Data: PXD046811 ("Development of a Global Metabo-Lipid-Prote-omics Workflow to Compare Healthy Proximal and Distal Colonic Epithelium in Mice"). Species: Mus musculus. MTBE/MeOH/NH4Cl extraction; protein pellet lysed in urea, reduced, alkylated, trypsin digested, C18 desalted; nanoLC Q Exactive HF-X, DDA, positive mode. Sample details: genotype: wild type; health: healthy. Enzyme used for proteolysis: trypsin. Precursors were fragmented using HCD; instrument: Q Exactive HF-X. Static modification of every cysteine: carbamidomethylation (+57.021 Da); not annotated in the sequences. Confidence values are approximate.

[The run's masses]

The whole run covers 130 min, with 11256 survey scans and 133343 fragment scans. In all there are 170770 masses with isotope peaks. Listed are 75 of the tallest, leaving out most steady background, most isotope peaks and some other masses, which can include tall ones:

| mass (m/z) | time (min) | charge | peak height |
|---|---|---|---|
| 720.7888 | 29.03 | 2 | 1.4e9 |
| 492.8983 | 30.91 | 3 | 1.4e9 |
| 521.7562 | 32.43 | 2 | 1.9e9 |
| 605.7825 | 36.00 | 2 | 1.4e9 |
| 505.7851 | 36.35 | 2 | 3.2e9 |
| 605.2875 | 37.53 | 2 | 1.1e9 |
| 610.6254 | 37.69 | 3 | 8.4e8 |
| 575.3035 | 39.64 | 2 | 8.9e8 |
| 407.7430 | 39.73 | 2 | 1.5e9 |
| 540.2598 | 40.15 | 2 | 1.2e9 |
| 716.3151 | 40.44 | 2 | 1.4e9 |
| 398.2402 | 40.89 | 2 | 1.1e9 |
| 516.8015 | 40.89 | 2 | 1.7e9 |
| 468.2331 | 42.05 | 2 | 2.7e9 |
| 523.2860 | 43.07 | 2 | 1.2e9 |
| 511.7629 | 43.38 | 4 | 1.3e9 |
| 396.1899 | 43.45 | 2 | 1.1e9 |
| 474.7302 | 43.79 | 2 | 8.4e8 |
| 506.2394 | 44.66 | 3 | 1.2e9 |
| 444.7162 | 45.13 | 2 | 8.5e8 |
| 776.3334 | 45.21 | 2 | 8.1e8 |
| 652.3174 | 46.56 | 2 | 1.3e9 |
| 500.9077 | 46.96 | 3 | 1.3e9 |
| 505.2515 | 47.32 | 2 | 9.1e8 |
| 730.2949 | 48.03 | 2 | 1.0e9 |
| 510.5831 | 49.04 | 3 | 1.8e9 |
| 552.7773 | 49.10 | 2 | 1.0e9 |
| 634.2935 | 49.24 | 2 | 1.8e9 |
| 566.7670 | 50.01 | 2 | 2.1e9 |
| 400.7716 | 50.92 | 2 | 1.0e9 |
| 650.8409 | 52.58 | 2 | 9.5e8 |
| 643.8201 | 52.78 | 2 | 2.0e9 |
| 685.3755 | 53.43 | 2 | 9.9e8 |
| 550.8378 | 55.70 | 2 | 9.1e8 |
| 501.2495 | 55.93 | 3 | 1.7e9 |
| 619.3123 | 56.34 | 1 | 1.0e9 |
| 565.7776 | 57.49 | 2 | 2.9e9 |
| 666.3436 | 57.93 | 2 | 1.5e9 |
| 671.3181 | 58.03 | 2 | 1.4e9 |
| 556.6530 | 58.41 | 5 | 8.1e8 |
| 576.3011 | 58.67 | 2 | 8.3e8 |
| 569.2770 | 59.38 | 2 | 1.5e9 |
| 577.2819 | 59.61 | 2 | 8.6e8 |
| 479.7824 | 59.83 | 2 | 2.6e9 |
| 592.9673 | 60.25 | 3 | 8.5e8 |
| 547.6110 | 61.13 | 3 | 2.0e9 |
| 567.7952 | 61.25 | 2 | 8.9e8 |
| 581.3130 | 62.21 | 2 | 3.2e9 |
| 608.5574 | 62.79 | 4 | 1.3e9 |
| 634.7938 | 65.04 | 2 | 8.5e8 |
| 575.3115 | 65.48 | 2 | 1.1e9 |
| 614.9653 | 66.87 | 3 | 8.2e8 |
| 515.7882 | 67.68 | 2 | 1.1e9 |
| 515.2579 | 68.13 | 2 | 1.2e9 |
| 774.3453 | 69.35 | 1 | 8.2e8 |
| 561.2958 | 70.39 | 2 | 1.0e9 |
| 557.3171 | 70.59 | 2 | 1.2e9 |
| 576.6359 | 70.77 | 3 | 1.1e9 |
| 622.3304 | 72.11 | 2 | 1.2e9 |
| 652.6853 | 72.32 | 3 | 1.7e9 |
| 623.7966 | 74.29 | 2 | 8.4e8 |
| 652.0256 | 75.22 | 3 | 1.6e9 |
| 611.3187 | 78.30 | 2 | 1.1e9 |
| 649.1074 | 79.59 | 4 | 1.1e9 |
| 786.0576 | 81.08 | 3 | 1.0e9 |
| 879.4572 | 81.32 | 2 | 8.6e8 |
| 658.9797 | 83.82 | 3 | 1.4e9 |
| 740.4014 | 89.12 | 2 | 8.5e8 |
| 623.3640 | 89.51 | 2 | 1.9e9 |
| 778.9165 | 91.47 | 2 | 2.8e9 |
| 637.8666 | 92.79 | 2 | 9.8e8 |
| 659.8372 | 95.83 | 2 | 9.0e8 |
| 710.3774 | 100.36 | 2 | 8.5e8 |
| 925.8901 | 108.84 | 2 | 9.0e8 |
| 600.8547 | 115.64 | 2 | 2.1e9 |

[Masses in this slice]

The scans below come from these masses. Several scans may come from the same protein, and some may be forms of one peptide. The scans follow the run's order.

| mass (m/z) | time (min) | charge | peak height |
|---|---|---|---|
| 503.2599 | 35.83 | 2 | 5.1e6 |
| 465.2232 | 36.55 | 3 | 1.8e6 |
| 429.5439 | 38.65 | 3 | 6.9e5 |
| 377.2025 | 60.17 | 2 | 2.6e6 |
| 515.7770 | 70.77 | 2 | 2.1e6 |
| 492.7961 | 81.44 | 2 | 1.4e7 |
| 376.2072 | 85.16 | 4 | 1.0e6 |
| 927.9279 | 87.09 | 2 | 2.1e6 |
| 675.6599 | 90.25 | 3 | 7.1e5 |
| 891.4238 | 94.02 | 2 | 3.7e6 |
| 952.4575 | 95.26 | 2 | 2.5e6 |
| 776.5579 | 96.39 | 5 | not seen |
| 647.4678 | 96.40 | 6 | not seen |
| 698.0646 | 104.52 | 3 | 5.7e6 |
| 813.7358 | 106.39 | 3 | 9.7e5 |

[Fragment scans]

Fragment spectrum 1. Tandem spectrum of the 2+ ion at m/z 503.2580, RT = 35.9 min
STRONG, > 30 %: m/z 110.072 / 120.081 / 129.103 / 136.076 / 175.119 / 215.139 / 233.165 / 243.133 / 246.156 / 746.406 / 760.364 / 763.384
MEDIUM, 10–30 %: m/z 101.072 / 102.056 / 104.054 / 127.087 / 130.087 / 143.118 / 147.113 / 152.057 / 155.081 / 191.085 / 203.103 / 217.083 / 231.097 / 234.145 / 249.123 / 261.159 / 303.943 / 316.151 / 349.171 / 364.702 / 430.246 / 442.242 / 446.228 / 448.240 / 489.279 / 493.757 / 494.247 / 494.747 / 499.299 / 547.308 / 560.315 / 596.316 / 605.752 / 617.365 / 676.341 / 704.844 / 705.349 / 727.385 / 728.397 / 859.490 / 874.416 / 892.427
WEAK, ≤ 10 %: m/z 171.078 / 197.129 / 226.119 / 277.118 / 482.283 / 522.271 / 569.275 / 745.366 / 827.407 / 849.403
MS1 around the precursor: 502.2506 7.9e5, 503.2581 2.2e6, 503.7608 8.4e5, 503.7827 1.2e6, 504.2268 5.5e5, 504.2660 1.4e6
Candidate: LESEVVDSK
Confidence in the match: 99%
Source protein: Apoptosis facilitator Bcl-2-like protein 14 (Bcl2l14, Q9CPT0)
Assigned peaks: 102.06: Imm-E | 129.10: y1-H2O | 130.09: y1-NH3 | 147.11: y1 | 215.14: a2 | 234.15: y2 | 243.13: b2 | 316.15: int(SEV) | 349.17: y3 | 448.24: y4 | 494.25: parent-H2O 2+ | 494.75: parent-NH3 2+ | 547.31: y5 | 745.37: y7-H2O | 763.38: y7 | 874.42: y8-H2O | 892.43: y8

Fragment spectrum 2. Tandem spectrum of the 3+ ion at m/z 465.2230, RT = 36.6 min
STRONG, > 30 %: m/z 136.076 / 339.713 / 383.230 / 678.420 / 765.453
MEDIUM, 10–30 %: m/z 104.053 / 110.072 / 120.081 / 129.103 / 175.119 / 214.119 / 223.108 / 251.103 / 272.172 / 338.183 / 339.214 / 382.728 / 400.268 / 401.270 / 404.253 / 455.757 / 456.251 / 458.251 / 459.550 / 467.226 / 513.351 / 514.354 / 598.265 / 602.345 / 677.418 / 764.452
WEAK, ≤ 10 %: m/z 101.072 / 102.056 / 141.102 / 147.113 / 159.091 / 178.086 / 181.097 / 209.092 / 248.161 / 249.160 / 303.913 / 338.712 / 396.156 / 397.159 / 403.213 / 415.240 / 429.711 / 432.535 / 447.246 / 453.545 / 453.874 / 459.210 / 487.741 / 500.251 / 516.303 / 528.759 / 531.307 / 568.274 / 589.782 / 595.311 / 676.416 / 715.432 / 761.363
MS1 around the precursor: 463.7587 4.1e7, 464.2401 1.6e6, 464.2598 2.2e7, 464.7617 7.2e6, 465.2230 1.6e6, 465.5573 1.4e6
Candidate: QSGFHNQHWPR
Confidence in the match: 99%
Source protein: Apoptosis facilitator Bcl-2-like protein 14 (Bcl2l14, Q9CPT0)
Assigned peaks: 101.07: a1 | 110.07: Imm-H | 120.08: Imm-F | 159.09: Imm-W | 175.12: y1 | 272.17: y2 | 458.25: y3 | 459.55: parent-NH3 3+ | 487.74: y7 2+ | 589.78: y9 2+ | 595.31: y4

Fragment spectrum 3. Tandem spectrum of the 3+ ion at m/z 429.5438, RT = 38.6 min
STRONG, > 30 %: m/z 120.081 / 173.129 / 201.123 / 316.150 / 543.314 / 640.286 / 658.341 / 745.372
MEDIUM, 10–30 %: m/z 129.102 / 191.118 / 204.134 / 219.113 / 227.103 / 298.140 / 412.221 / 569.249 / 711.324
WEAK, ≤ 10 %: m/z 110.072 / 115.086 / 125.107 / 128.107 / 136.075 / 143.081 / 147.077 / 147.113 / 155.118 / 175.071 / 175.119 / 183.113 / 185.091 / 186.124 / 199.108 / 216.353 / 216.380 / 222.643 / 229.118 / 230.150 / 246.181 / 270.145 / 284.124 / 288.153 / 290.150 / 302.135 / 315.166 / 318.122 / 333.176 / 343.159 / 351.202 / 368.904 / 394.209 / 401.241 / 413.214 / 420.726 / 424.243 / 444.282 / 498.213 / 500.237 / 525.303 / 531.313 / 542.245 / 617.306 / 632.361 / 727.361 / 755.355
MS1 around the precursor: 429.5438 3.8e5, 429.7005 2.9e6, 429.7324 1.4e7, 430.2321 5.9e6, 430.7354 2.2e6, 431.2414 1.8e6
Candidate: SSLSASHPMVDR
Confidence in the match: 65%
Source protein: Partitioning defective 3 homolog (Pard3, Q99NH2), if the peptide is right
Assigned peaks: 110.07: Imm-H | 147.08: a2 | 175.07: b2 | 175.12: y1 | 270.15: b3-H2O | 288.15: b3 | 500.24: y9 2+ | 617.31: y5
Probably mixed in: LSDIPEGK/2 at m/z 429.73, with 147.11: y1 | 201.12: b2 | 204.13: y2 | 316.15: b3 | 333.18: y3 | 543.31: y5 | 658.34: y6 | 745.37: y7

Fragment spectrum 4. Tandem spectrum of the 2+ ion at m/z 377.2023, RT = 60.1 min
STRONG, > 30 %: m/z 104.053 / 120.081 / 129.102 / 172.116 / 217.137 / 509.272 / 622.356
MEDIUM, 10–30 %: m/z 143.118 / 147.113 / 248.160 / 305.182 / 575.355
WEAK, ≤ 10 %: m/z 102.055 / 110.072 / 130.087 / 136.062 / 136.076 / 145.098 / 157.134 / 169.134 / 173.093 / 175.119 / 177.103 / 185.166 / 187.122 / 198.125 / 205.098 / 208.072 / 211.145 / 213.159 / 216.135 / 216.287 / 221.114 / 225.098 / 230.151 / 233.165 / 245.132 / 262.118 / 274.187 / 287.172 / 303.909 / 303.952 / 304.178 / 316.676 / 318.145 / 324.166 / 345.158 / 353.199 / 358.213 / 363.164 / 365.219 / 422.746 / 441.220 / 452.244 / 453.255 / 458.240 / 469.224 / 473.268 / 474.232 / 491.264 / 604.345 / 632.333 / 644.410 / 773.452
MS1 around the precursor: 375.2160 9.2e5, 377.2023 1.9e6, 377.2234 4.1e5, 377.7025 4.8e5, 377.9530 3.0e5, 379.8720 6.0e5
Candidate: MLGFGTK
Confidence in the match: 99%
Source protein: Apoptosis facilitator Bcl-2-like protein 14 (Bcl2l14, Q9CPT0)
Assigned peaks: 104.05: Imm-M | 120.08: Imm-F | 129.10: y1-H2O | 130.09: y1-NH3 | 147.11: y1 | 177.10: int(GF-CO) | 205.10: int(GF) | 217.14: a2 | 230.15: y2-H2O | 245.13: b2 | 248.16: y2 | 262.12: int(GFG) | 287.17: y3-H2O | 305.18: y3 | 363.16: int(GFGT) | 491.26: y5-H2O | 509.27: y5 | 604.35: y6-H2O | 622.36: y6

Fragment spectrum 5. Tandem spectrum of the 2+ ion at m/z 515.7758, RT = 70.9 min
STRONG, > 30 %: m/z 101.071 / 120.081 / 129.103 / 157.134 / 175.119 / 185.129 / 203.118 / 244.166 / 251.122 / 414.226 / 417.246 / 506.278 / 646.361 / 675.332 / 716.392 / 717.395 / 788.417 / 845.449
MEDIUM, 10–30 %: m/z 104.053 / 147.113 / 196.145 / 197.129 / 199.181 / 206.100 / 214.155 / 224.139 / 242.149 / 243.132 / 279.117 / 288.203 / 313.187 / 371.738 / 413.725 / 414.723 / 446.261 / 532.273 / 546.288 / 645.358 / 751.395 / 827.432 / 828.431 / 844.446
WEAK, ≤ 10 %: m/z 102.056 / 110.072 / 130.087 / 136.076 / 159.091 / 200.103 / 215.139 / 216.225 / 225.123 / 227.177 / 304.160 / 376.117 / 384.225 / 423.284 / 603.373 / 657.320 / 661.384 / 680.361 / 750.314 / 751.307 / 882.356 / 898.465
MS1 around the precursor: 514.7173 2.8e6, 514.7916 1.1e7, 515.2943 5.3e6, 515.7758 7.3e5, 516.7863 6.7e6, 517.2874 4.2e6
Candidate: ELELEEIR
Confidence in the match: 60%
Also possible: ELLEEEIR (25%)
These differ by one swap of neighbours.
Source protein: Leucine-rich repeat and coiled-coil domain-containing protein 1 (Lrrcc1, Q69ZB0), if the peptide is right
Assigned peaks under the best match: 102.06: a1 | 175.12: y1 | 215.14: a2 | 225.12: b2-H2O | 243.13: b2 | 288.20: y2 | 417.25: y3 | 546.29: y4 | 788.42: y6

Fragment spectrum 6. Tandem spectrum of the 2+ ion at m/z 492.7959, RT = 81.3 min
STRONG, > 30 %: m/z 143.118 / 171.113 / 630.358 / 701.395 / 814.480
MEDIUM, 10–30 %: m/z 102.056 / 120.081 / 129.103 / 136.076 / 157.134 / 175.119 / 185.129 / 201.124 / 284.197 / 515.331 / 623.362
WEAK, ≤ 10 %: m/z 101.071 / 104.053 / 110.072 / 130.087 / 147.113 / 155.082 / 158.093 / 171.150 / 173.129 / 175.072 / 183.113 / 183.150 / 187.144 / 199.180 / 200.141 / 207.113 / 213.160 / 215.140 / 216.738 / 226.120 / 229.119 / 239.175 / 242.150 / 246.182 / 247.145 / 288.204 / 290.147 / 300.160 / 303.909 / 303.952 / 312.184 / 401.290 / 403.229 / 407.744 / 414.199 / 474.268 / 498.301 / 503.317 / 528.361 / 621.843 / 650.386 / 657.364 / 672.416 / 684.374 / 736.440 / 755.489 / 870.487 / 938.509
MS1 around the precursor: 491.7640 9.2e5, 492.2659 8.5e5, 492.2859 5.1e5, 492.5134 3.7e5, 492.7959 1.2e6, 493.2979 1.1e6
Candidate: GLLADNLIR
Confidence in the match: 99%
Source protein: Dipeptidase 1 (Dpep1, P31428)
Assigned peaks: 143.12: a2 | 157.13: int(LA-CO) | 158.09: y1-NH3 | 171.11: b2 | 175.12: y1 | 185.13: int(LA) | 284.20: b3 | 288.20: y2 | 401.29: y3 | 407.74: y7 2+ | 414.20: int(LADN) | 498.30: y4-NH3 | 515.33: y4 | 630.36: y5 | 684.37: y6-NH3 | 701.40: y6 | 814.48: y7

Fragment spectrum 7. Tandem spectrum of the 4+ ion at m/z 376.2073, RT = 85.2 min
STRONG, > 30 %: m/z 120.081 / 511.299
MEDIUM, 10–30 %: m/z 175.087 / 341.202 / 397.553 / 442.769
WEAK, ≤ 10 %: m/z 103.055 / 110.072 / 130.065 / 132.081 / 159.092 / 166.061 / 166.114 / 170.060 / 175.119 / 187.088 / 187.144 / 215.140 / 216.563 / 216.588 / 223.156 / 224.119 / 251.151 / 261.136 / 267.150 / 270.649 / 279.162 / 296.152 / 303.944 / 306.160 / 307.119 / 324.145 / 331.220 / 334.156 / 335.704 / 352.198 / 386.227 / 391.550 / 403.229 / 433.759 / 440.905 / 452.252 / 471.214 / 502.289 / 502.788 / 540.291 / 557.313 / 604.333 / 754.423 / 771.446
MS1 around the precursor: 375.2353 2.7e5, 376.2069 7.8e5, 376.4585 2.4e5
Candidate: FFWHLTLPERR
Confidence in the match: 99%
Source protein: Caspase-6 (Casp6, O08738)
Assigned peaks: 110.07: Imm-H | 120.08: Imm-F | 159.09: Imm-W | 166.11: y2 2+ | 175.12: y1 | 187.14: int(LT-CO) | 215.14: int(LT) | 223.16: int(HL-CO) | 251.15: int(HL) | 267.15: a2 | 270.65: y4-NH3 2+ | 279.16: y4 2+ | 296.15: int(WH-CO) | 306.16: int(FW-CO) | 324.15: int(WH) | 331.22: y2 | 334.16: int(FW) | 335.70: y5 2+ | 341.20: y8 3+ | 352.20: int(HLT) | 386.23: y6 2+ | 403.23: y9 3+ | 442.77: y7 2+ | 452.25: y10 3+ | 471.21: int(FWH) | 502.29: y8-H2O 2+ | 502.79: y8-NH3 2+ | 511.30: y8 2+ | 540.29: y4-NH3 | 557.31: y4 | 604.33: y9 2+ | 754.42: y6-NH3 | 771.45: y6

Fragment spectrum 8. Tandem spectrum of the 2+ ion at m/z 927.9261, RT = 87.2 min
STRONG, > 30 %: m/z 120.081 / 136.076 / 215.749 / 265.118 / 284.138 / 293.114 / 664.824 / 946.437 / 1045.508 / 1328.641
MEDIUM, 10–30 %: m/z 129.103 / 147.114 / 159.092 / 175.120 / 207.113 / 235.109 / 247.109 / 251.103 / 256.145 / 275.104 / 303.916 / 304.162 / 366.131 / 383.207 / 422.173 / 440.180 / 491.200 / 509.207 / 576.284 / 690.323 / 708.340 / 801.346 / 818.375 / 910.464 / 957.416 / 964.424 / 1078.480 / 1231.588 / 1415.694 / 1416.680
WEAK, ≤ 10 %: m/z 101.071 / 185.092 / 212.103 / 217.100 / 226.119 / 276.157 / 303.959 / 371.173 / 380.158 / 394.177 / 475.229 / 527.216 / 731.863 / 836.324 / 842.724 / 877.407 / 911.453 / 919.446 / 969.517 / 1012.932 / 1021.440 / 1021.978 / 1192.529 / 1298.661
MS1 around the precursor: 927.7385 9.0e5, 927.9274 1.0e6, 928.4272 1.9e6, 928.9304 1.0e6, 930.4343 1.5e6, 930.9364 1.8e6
Candidate: EYFSPWVQQNGGWEK
Confidence in the match: 99%
Source protein: Apoptosis facilitator Bcl-2-like protein 14 (Bcl2l14, Q9CPT0)
Assigned peaks: 101.07: Imm-Q | 120.08: Imm-F | 129.10: y1-H2O | 136.08: Imm-Y | 147.11: y1 | 159.09: Imm-W | 185.09: int(SP) | 207.11: int(FS-CO) | 217.10: int(FS-H2O) | 235.11: int(FS) | 256.15: int(PW-CO) | 265.12: a2 | 275.10: b2-H2O | 276.16: y2 | 284.14: int(PW) | 293.11: b2 | 371.17: int(SPW) | 383.21: int(PWV) | 422.17: b3-H2O | 440.18: b3 | 509.21: b4-H2O | 527.22: b4 | 576.28: y5 | 664.82: y11 2+ | 690.32: y6 | 708.34: y12 2+ | 801.35: y7-NH3 | 818.38: y7 | 946.44: y8 | 1045.51: y9 | 1231.59: y10 | 1328.64: y11 | 1415.69: y12

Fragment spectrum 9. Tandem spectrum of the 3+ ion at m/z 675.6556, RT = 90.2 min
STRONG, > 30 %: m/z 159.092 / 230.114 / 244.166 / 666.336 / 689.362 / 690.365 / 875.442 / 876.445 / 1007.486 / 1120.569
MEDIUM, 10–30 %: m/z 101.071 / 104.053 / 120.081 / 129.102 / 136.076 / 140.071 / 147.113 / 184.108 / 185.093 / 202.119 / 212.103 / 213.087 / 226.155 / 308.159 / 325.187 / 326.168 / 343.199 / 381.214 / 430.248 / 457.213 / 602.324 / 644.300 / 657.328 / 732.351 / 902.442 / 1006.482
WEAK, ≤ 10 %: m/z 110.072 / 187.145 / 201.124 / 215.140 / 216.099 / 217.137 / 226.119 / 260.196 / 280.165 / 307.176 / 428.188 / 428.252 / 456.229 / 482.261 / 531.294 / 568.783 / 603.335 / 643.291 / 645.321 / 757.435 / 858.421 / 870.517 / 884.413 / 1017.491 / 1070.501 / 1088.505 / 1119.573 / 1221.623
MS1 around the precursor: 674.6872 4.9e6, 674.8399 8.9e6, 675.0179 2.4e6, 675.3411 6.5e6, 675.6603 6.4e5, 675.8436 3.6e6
Candidate: DKALMSSFQDGLSYSTFK
Confidence in the match: 90%
Source protein: Apoptosis facilitator Bcl-2-like protein 14 (Bcl2l14, Q9CPT0)
Assigned peaks: 101.07: Imm-Q | 104.05: Imm-M | 120.08: Imm-F | 129.10: y1-H2O | 136.08: Imm-Y | 147.11: y1 | 226.12: b2-H2O | 428.25: b4 | 482.26: y4 | 645.32: y5 | 732.35: y6 | 1017.49: y9

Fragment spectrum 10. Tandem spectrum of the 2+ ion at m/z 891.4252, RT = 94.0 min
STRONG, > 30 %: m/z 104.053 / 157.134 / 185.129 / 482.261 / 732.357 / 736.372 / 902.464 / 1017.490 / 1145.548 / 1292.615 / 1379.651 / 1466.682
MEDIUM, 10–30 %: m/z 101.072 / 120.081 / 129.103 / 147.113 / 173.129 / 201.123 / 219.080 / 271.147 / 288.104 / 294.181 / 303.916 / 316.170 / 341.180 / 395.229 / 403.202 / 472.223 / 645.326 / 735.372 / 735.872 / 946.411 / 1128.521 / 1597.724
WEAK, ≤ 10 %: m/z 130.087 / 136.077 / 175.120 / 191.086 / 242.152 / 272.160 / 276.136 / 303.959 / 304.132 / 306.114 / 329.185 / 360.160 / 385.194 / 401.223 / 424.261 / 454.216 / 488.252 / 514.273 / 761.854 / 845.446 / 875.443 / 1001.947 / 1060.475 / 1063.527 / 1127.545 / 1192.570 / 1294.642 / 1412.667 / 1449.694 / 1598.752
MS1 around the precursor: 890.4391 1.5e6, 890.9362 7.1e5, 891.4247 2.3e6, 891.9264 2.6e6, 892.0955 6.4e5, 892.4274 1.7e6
Compared with scan 9, this peptide measures about 243.11 Da lighter. Shared peaks include scan 9's y1, y4, y5, y6 and y9.
Candidate: ALMSSFQDGLSYSTFK
Confidence in the match: 99%
Source protein: Apoptosis facilitator Bcl-2-like protein 14 (Bcl2l14, Q9CPT0)
Assigned peaks: 101.07: Imm-Q | 104.05: Imm-M | 120.08: Imm-F | 129.10: y1-H2O | 130.09: y1-NH3 | 136.08: Imm-Y | 147.11: y1 | 157.13: a2 | 173.13: int(LS-CO) | 185.13: b2 | 191.09: int(MS-CO) | 201.12: int(LS) | 219.08: int(MS) | 276.14: int(FQ) | 288.10: int(MSS-H2O) | 294.18: y2 | 306.11: int(MSS) | 316.17: b3 | 385.19: b4-H2O | 395.23: y3 | 403.20: b4 | 472.22: b5-H2O | 482.26: y4 | 645.33: y5 | 732.36: y6 | 845.45: y7 | 902.46: y8 | 1017.49: y9 | 1127.55: y10-H2O | 1128.52: y10-NH3 | 1145.55: y10 | 1292.62: y11 | 1379.65: y12 | 1466.68: y13 | 1597.72: y14

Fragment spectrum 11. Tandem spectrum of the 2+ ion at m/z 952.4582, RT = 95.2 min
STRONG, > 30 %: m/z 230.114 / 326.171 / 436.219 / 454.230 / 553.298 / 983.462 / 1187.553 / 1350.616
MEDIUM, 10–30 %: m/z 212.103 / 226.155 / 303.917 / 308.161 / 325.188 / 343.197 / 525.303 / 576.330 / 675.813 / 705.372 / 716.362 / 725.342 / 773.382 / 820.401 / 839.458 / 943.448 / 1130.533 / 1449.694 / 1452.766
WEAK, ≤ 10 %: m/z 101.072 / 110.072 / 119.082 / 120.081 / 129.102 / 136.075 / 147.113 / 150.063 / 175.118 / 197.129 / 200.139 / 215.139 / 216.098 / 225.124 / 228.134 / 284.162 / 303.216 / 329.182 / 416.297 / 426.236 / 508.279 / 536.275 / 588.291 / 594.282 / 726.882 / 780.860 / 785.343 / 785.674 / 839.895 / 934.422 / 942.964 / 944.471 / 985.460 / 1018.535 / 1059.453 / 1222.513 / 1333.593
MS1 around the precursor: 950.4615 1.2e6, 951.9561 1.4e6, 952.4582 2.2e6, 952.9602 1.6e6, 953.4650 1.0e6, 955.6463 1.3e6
Candidate: QYISAVQMYEN[+0.9840]CLRK
Confidence in the match: 65%
Source protein: RNA polymerase-associated protein CTR9 homolog (Ctr9, Q62018), if the peptide is right
Assigned peaks: 101.07: a1 | 129.10: y1-H2O | 136.08: Imm-Y | 147.11: y1 | 303.22: y2 | 416.30: y3 | 576.33: y4 | 773.38: b7-NH3 | 820.40: y6 | 943.45: parent-H2O 2+ | 983.46: y7

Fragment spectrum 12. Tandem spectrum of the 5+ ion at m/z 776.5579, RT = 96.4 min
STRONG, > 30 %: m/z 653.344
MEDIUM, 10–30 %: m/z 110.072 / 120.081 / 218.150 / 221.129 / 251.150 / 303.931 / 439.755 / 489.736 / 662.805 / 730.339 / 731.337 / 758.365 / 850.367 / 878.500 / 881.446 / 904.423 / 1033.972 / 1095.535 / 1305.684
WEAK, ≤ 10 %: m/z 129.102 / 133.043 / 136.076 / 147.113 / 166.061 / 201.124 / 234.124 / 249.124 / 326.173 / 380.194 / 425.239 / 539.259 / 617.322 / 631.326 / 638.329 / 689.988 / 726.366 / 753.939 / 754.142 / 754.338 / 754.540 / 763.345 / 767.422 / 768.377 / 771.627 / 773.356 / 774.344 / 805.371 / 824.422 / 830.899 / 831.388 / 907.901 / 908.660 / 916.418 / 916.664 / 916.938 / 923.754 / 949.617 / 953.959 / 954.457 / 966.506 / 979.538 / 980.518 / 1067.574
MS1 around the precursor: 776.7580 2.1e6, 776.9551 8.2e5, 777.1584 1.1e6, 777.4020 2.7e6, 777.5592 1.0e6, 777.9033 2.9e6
Candidate: IHEVSTSSHIDADCFICVFLSHGEGNHVYAYDAK
Confidence in the match: 90%
Source protein: Caspase-6 (Casp6, O08738)
Assigned peaks: 110.07: Imm-H | 120.08: Imm-F | 129.10: y1-H2O | 133.04: Imm-C(cam) | 136.08: Imm-Y | 147.11: y1 | 201.12: y2-NH3 | 218.15: y2 | 251.15: b2 | 380.19: b3 | 489.74: b9 2+ | 730.34: y6 | 753.94: y33 5+ | 754.14: y33 5+ iso1 | 754.34: y33 5+ iso2 | 754.54: y33 5+ iso3 | 774.34: y14 2+ | 830.90: y15 2+ | 850.37: b15 2+ | 904.42: y16 2+ | 953.96: y17 2+ | 954.46: y17 2+ iso1 | 1033.97: y18 2+
Probably mixed in: TFPLDVGSVVGYSGR/2 at m/z 777.40, with 249.12: b2 | 539.26: y5 | 638.33: y6 | 824.42: y8 | 881.45: y9 | 980.52: y10 | 1305.68: y13

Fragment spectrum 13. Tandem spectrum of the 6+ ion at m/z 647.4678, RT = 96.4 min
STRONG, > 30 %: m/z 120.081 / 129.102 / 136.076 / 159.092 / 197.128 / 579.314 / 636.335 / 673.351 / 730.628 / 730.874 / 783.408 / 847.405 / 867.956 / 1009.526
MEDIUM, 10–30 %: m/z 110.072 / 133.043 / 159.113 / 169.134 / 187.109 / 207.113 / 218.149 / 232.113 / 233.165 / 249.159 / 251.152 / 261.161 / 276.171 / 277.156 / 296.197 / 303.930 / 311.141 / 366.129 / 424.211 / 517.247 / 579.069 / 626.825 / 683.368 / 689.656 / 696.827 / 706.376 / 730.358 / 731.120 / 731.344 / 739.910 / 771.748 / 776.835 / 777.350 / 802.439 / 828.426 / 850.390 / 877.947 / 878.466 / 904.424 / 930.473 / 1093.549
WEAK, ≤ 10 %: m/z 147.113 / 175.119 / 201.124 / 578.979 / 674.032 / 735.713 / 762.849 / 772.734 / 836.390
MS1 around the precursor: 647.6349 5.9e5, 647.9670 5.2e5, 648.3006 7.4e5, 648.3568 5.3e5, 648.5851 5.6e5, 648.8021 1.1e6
Candidate: IHEVSTSSHIDADCFICVFLSHGEGNHVYAYDAK isolated at M+1
Confidence in the match: 60%
Source protein: Caspase-6 (Casp6, O08738), if the peptide is right
Assigned peaks: 110.07: Imm-H | 120.08: Imm-F | 129.10: y1-H2O | 133.04: Imm-C(cam) | 136.08: Imm-Y | 147.11: y1 | 201.12: y2-NH3 | 218.15: y2 | 251.15: b2 | 689.66: y18 3+ | 696.83: b13 2+ | 776.84: b14 2+ | 850.39: b15 2+ | 904.42: y16 2+

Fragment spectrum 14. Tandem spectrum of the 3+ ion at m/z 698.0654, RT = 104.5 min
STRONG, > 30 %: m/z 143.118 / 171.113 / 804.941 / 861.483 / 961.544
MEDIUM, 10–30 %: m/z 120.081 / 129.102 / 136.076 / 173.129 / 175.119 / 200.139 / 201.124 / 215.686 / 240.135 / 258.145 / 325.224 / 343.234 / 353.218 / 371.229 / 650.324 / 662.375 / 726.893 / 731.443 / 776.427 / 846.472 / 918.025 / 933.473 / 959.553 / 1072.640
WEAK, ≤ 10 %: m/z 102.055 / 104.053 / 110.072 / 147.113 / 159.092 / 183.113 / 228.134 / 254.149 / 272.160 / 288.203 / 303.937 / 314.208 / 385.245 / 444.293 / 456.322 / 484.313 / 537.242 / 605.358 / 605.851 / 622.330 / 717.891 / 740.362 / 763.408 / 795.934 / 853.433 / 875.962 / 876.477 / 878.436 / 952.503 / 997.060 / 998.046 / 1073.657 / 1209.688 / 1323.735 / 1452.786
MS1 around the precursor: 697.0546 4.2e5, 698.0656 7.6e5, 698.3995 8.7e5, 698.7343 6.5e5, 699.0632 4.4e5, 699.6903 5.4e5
Candidate: VASLIGVEGGHLIDSSLGVLR
Confidence in the match: 99%
Source protein: Dipeptidase 1 (Dpep1, P31428)
Assigned peaks: 102.06: Imm-E | 110.07: Imm-H | 143.12: a2 | 171.11: b2 | 173.13: int(SL-CO) | 175.12: y1 | 183.11: int(SL-H2O) | 201.12: int(SL) | 240.14: b3-H2O | 254.15: int(ASL-H2O) | 258.15: b3 | 272.16: int(ASL) | 288.20: y2 | 314.21: int(SLI) | 343.23: a4 | 353.22: b4-H2O | 371.23: b4 | 385.25: int(ASLI) | 444.29: y4 | 456.32: a5 | 484.31: b5 | 605.36: y11 2+ | 662.38: y13 2+ | 717.89: y14-H2O 2+ | 726.89: y14 2+ | 731.44: y7 | 776.43: y15 2+ | 795.93: y16-H2O 2+ | 804.94: y16 2+ | 846.47: y8 | 861.48: y17 2+ | 918.03: y18 2+ | 959.55: y9 | 961.54: y19 2+ | 997.06: y20 2+ | 1072.64: y10 | 1209.69: y11 | 1323.74: y13 | 1452.79: y14

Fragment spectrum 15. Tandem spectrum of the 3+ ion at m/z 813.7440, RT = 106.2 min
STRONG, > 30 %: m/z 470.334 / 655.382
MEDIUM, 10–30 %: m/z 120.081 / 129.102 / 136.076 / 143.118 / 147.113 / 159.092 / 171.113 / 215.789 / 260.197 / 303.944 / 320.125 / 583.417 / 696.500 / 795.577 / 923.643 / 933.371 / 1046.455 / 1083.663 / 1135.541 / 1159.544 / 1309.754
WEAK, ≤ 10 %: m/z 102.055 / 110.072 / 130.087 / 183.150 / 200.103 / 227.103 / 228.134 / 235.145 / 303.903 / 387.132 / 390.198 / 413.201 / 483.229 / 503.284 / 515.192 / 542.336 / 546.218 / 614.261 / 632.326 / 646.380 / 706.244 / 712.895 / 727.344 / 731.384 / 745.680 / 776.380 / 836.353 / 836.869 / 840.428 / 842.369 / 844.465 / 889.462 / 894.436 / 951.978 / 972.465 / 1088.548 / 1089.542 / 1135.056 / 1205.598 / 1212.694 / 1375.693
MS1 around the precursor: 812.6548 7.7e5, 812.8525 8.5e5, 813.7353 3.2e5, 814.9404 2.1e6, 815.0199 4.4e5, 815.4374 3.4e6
Candidate: AVGETPCHLVSSLDELVELNEK
Confidence in the match: 99%
Source protein: Exosome complex component 10 (Exosc10, P56960)
Assigned peaks: 102.06: Imm-E | 110.07: Imm-H | 129.10: y1-H2O | 130.09: y1-NH3 | 143.12: a2 | 147.11: y1 | 171.11: b2 | 228.13: b3 | 390.20: y3 | 483.23: b9 2+ | 503.28: y4 | 632.33: y5 | 731.38: y6 | 1088.55: y9 | 1135.06: y20 2+ | 1375.69: y12

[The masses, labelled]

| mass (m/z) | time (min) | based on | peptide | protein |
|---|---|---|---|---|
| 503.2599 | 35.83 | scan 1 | LESEVVDSK | Bcl2l14 |
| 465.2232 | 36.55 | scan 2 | QSGFHNQHWPR | Bcl2l14 |
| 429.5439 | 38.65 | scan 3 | SSLSASHPMVDR (uncertain) | Pard3, if the peptide is right |
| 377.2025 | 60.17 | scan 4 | MLGFGTK | Bcl2l14 |
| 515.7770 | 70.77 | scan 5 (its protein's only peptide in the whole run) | ELELEEIR (uncertain) | Lrrcc1, if the peptide is right (rests on one peptide) |
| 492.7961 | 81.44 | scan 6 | GLLADNLIR | Dpep1 |
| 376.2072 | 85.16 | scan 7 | FFWHLTLPERR | Casp6 |
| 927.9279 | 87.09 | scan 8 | EYFSPWVQQNGGWEK | Bcl2l14 |
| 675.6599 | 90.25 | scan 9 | DKALMSSFQDGLSYSTFK | Bcl2l14 |
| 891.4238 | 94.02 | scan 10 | ALMSSFQDGLSYSTFK | Bcl2l14 |
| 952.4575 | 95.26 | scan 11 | QYISAVQMYEN[+0.9840]CLRK (uncertain) | Ctr9, if the peptide is right |
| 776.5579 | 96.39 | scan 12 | IHEVSTSSHIDADCFICVFLSHGEGNHVYAYDAK | Casp6 |
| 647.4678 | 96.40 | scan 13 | IHEVSTSSHIDADCFICVFLSHGEGNHVYAYDAK isolated at M+1 (uncertain) | Casp6, if the peptide is right |
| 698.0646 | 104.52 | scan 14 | VASLIGVEGGHLIDSSLGVLR | Dpep1 |
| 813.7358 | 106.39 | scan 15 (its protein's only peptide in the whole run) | AVGETPCHLVSSLDELVELNEK | Exosc10 (rests on one peptide) |

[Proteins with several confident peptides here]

- Scans 1, 2, 4, 8, 9 and 10: 6 peptides of Apoptosis facilitator Bcl-2-like protein 14 (Bcl2l14, Q9CPT0). These scans cover residues 126-136, 145-153, 231-248, 294-300 and 304-318 of its 328 residues.
- Scans 6 and 14: 2 peptides of Dipeptidase 1 (Dpep1, P31428). These scans cover residues 134-154 and 340-348 of its 410 residues.
- Scans 7 and 12: 2 peptides of Caspase-6 (Casp6, O08738). These scans cover residues 38-48 and 83-116 of its 276 residues. Scan 13 may belong here too.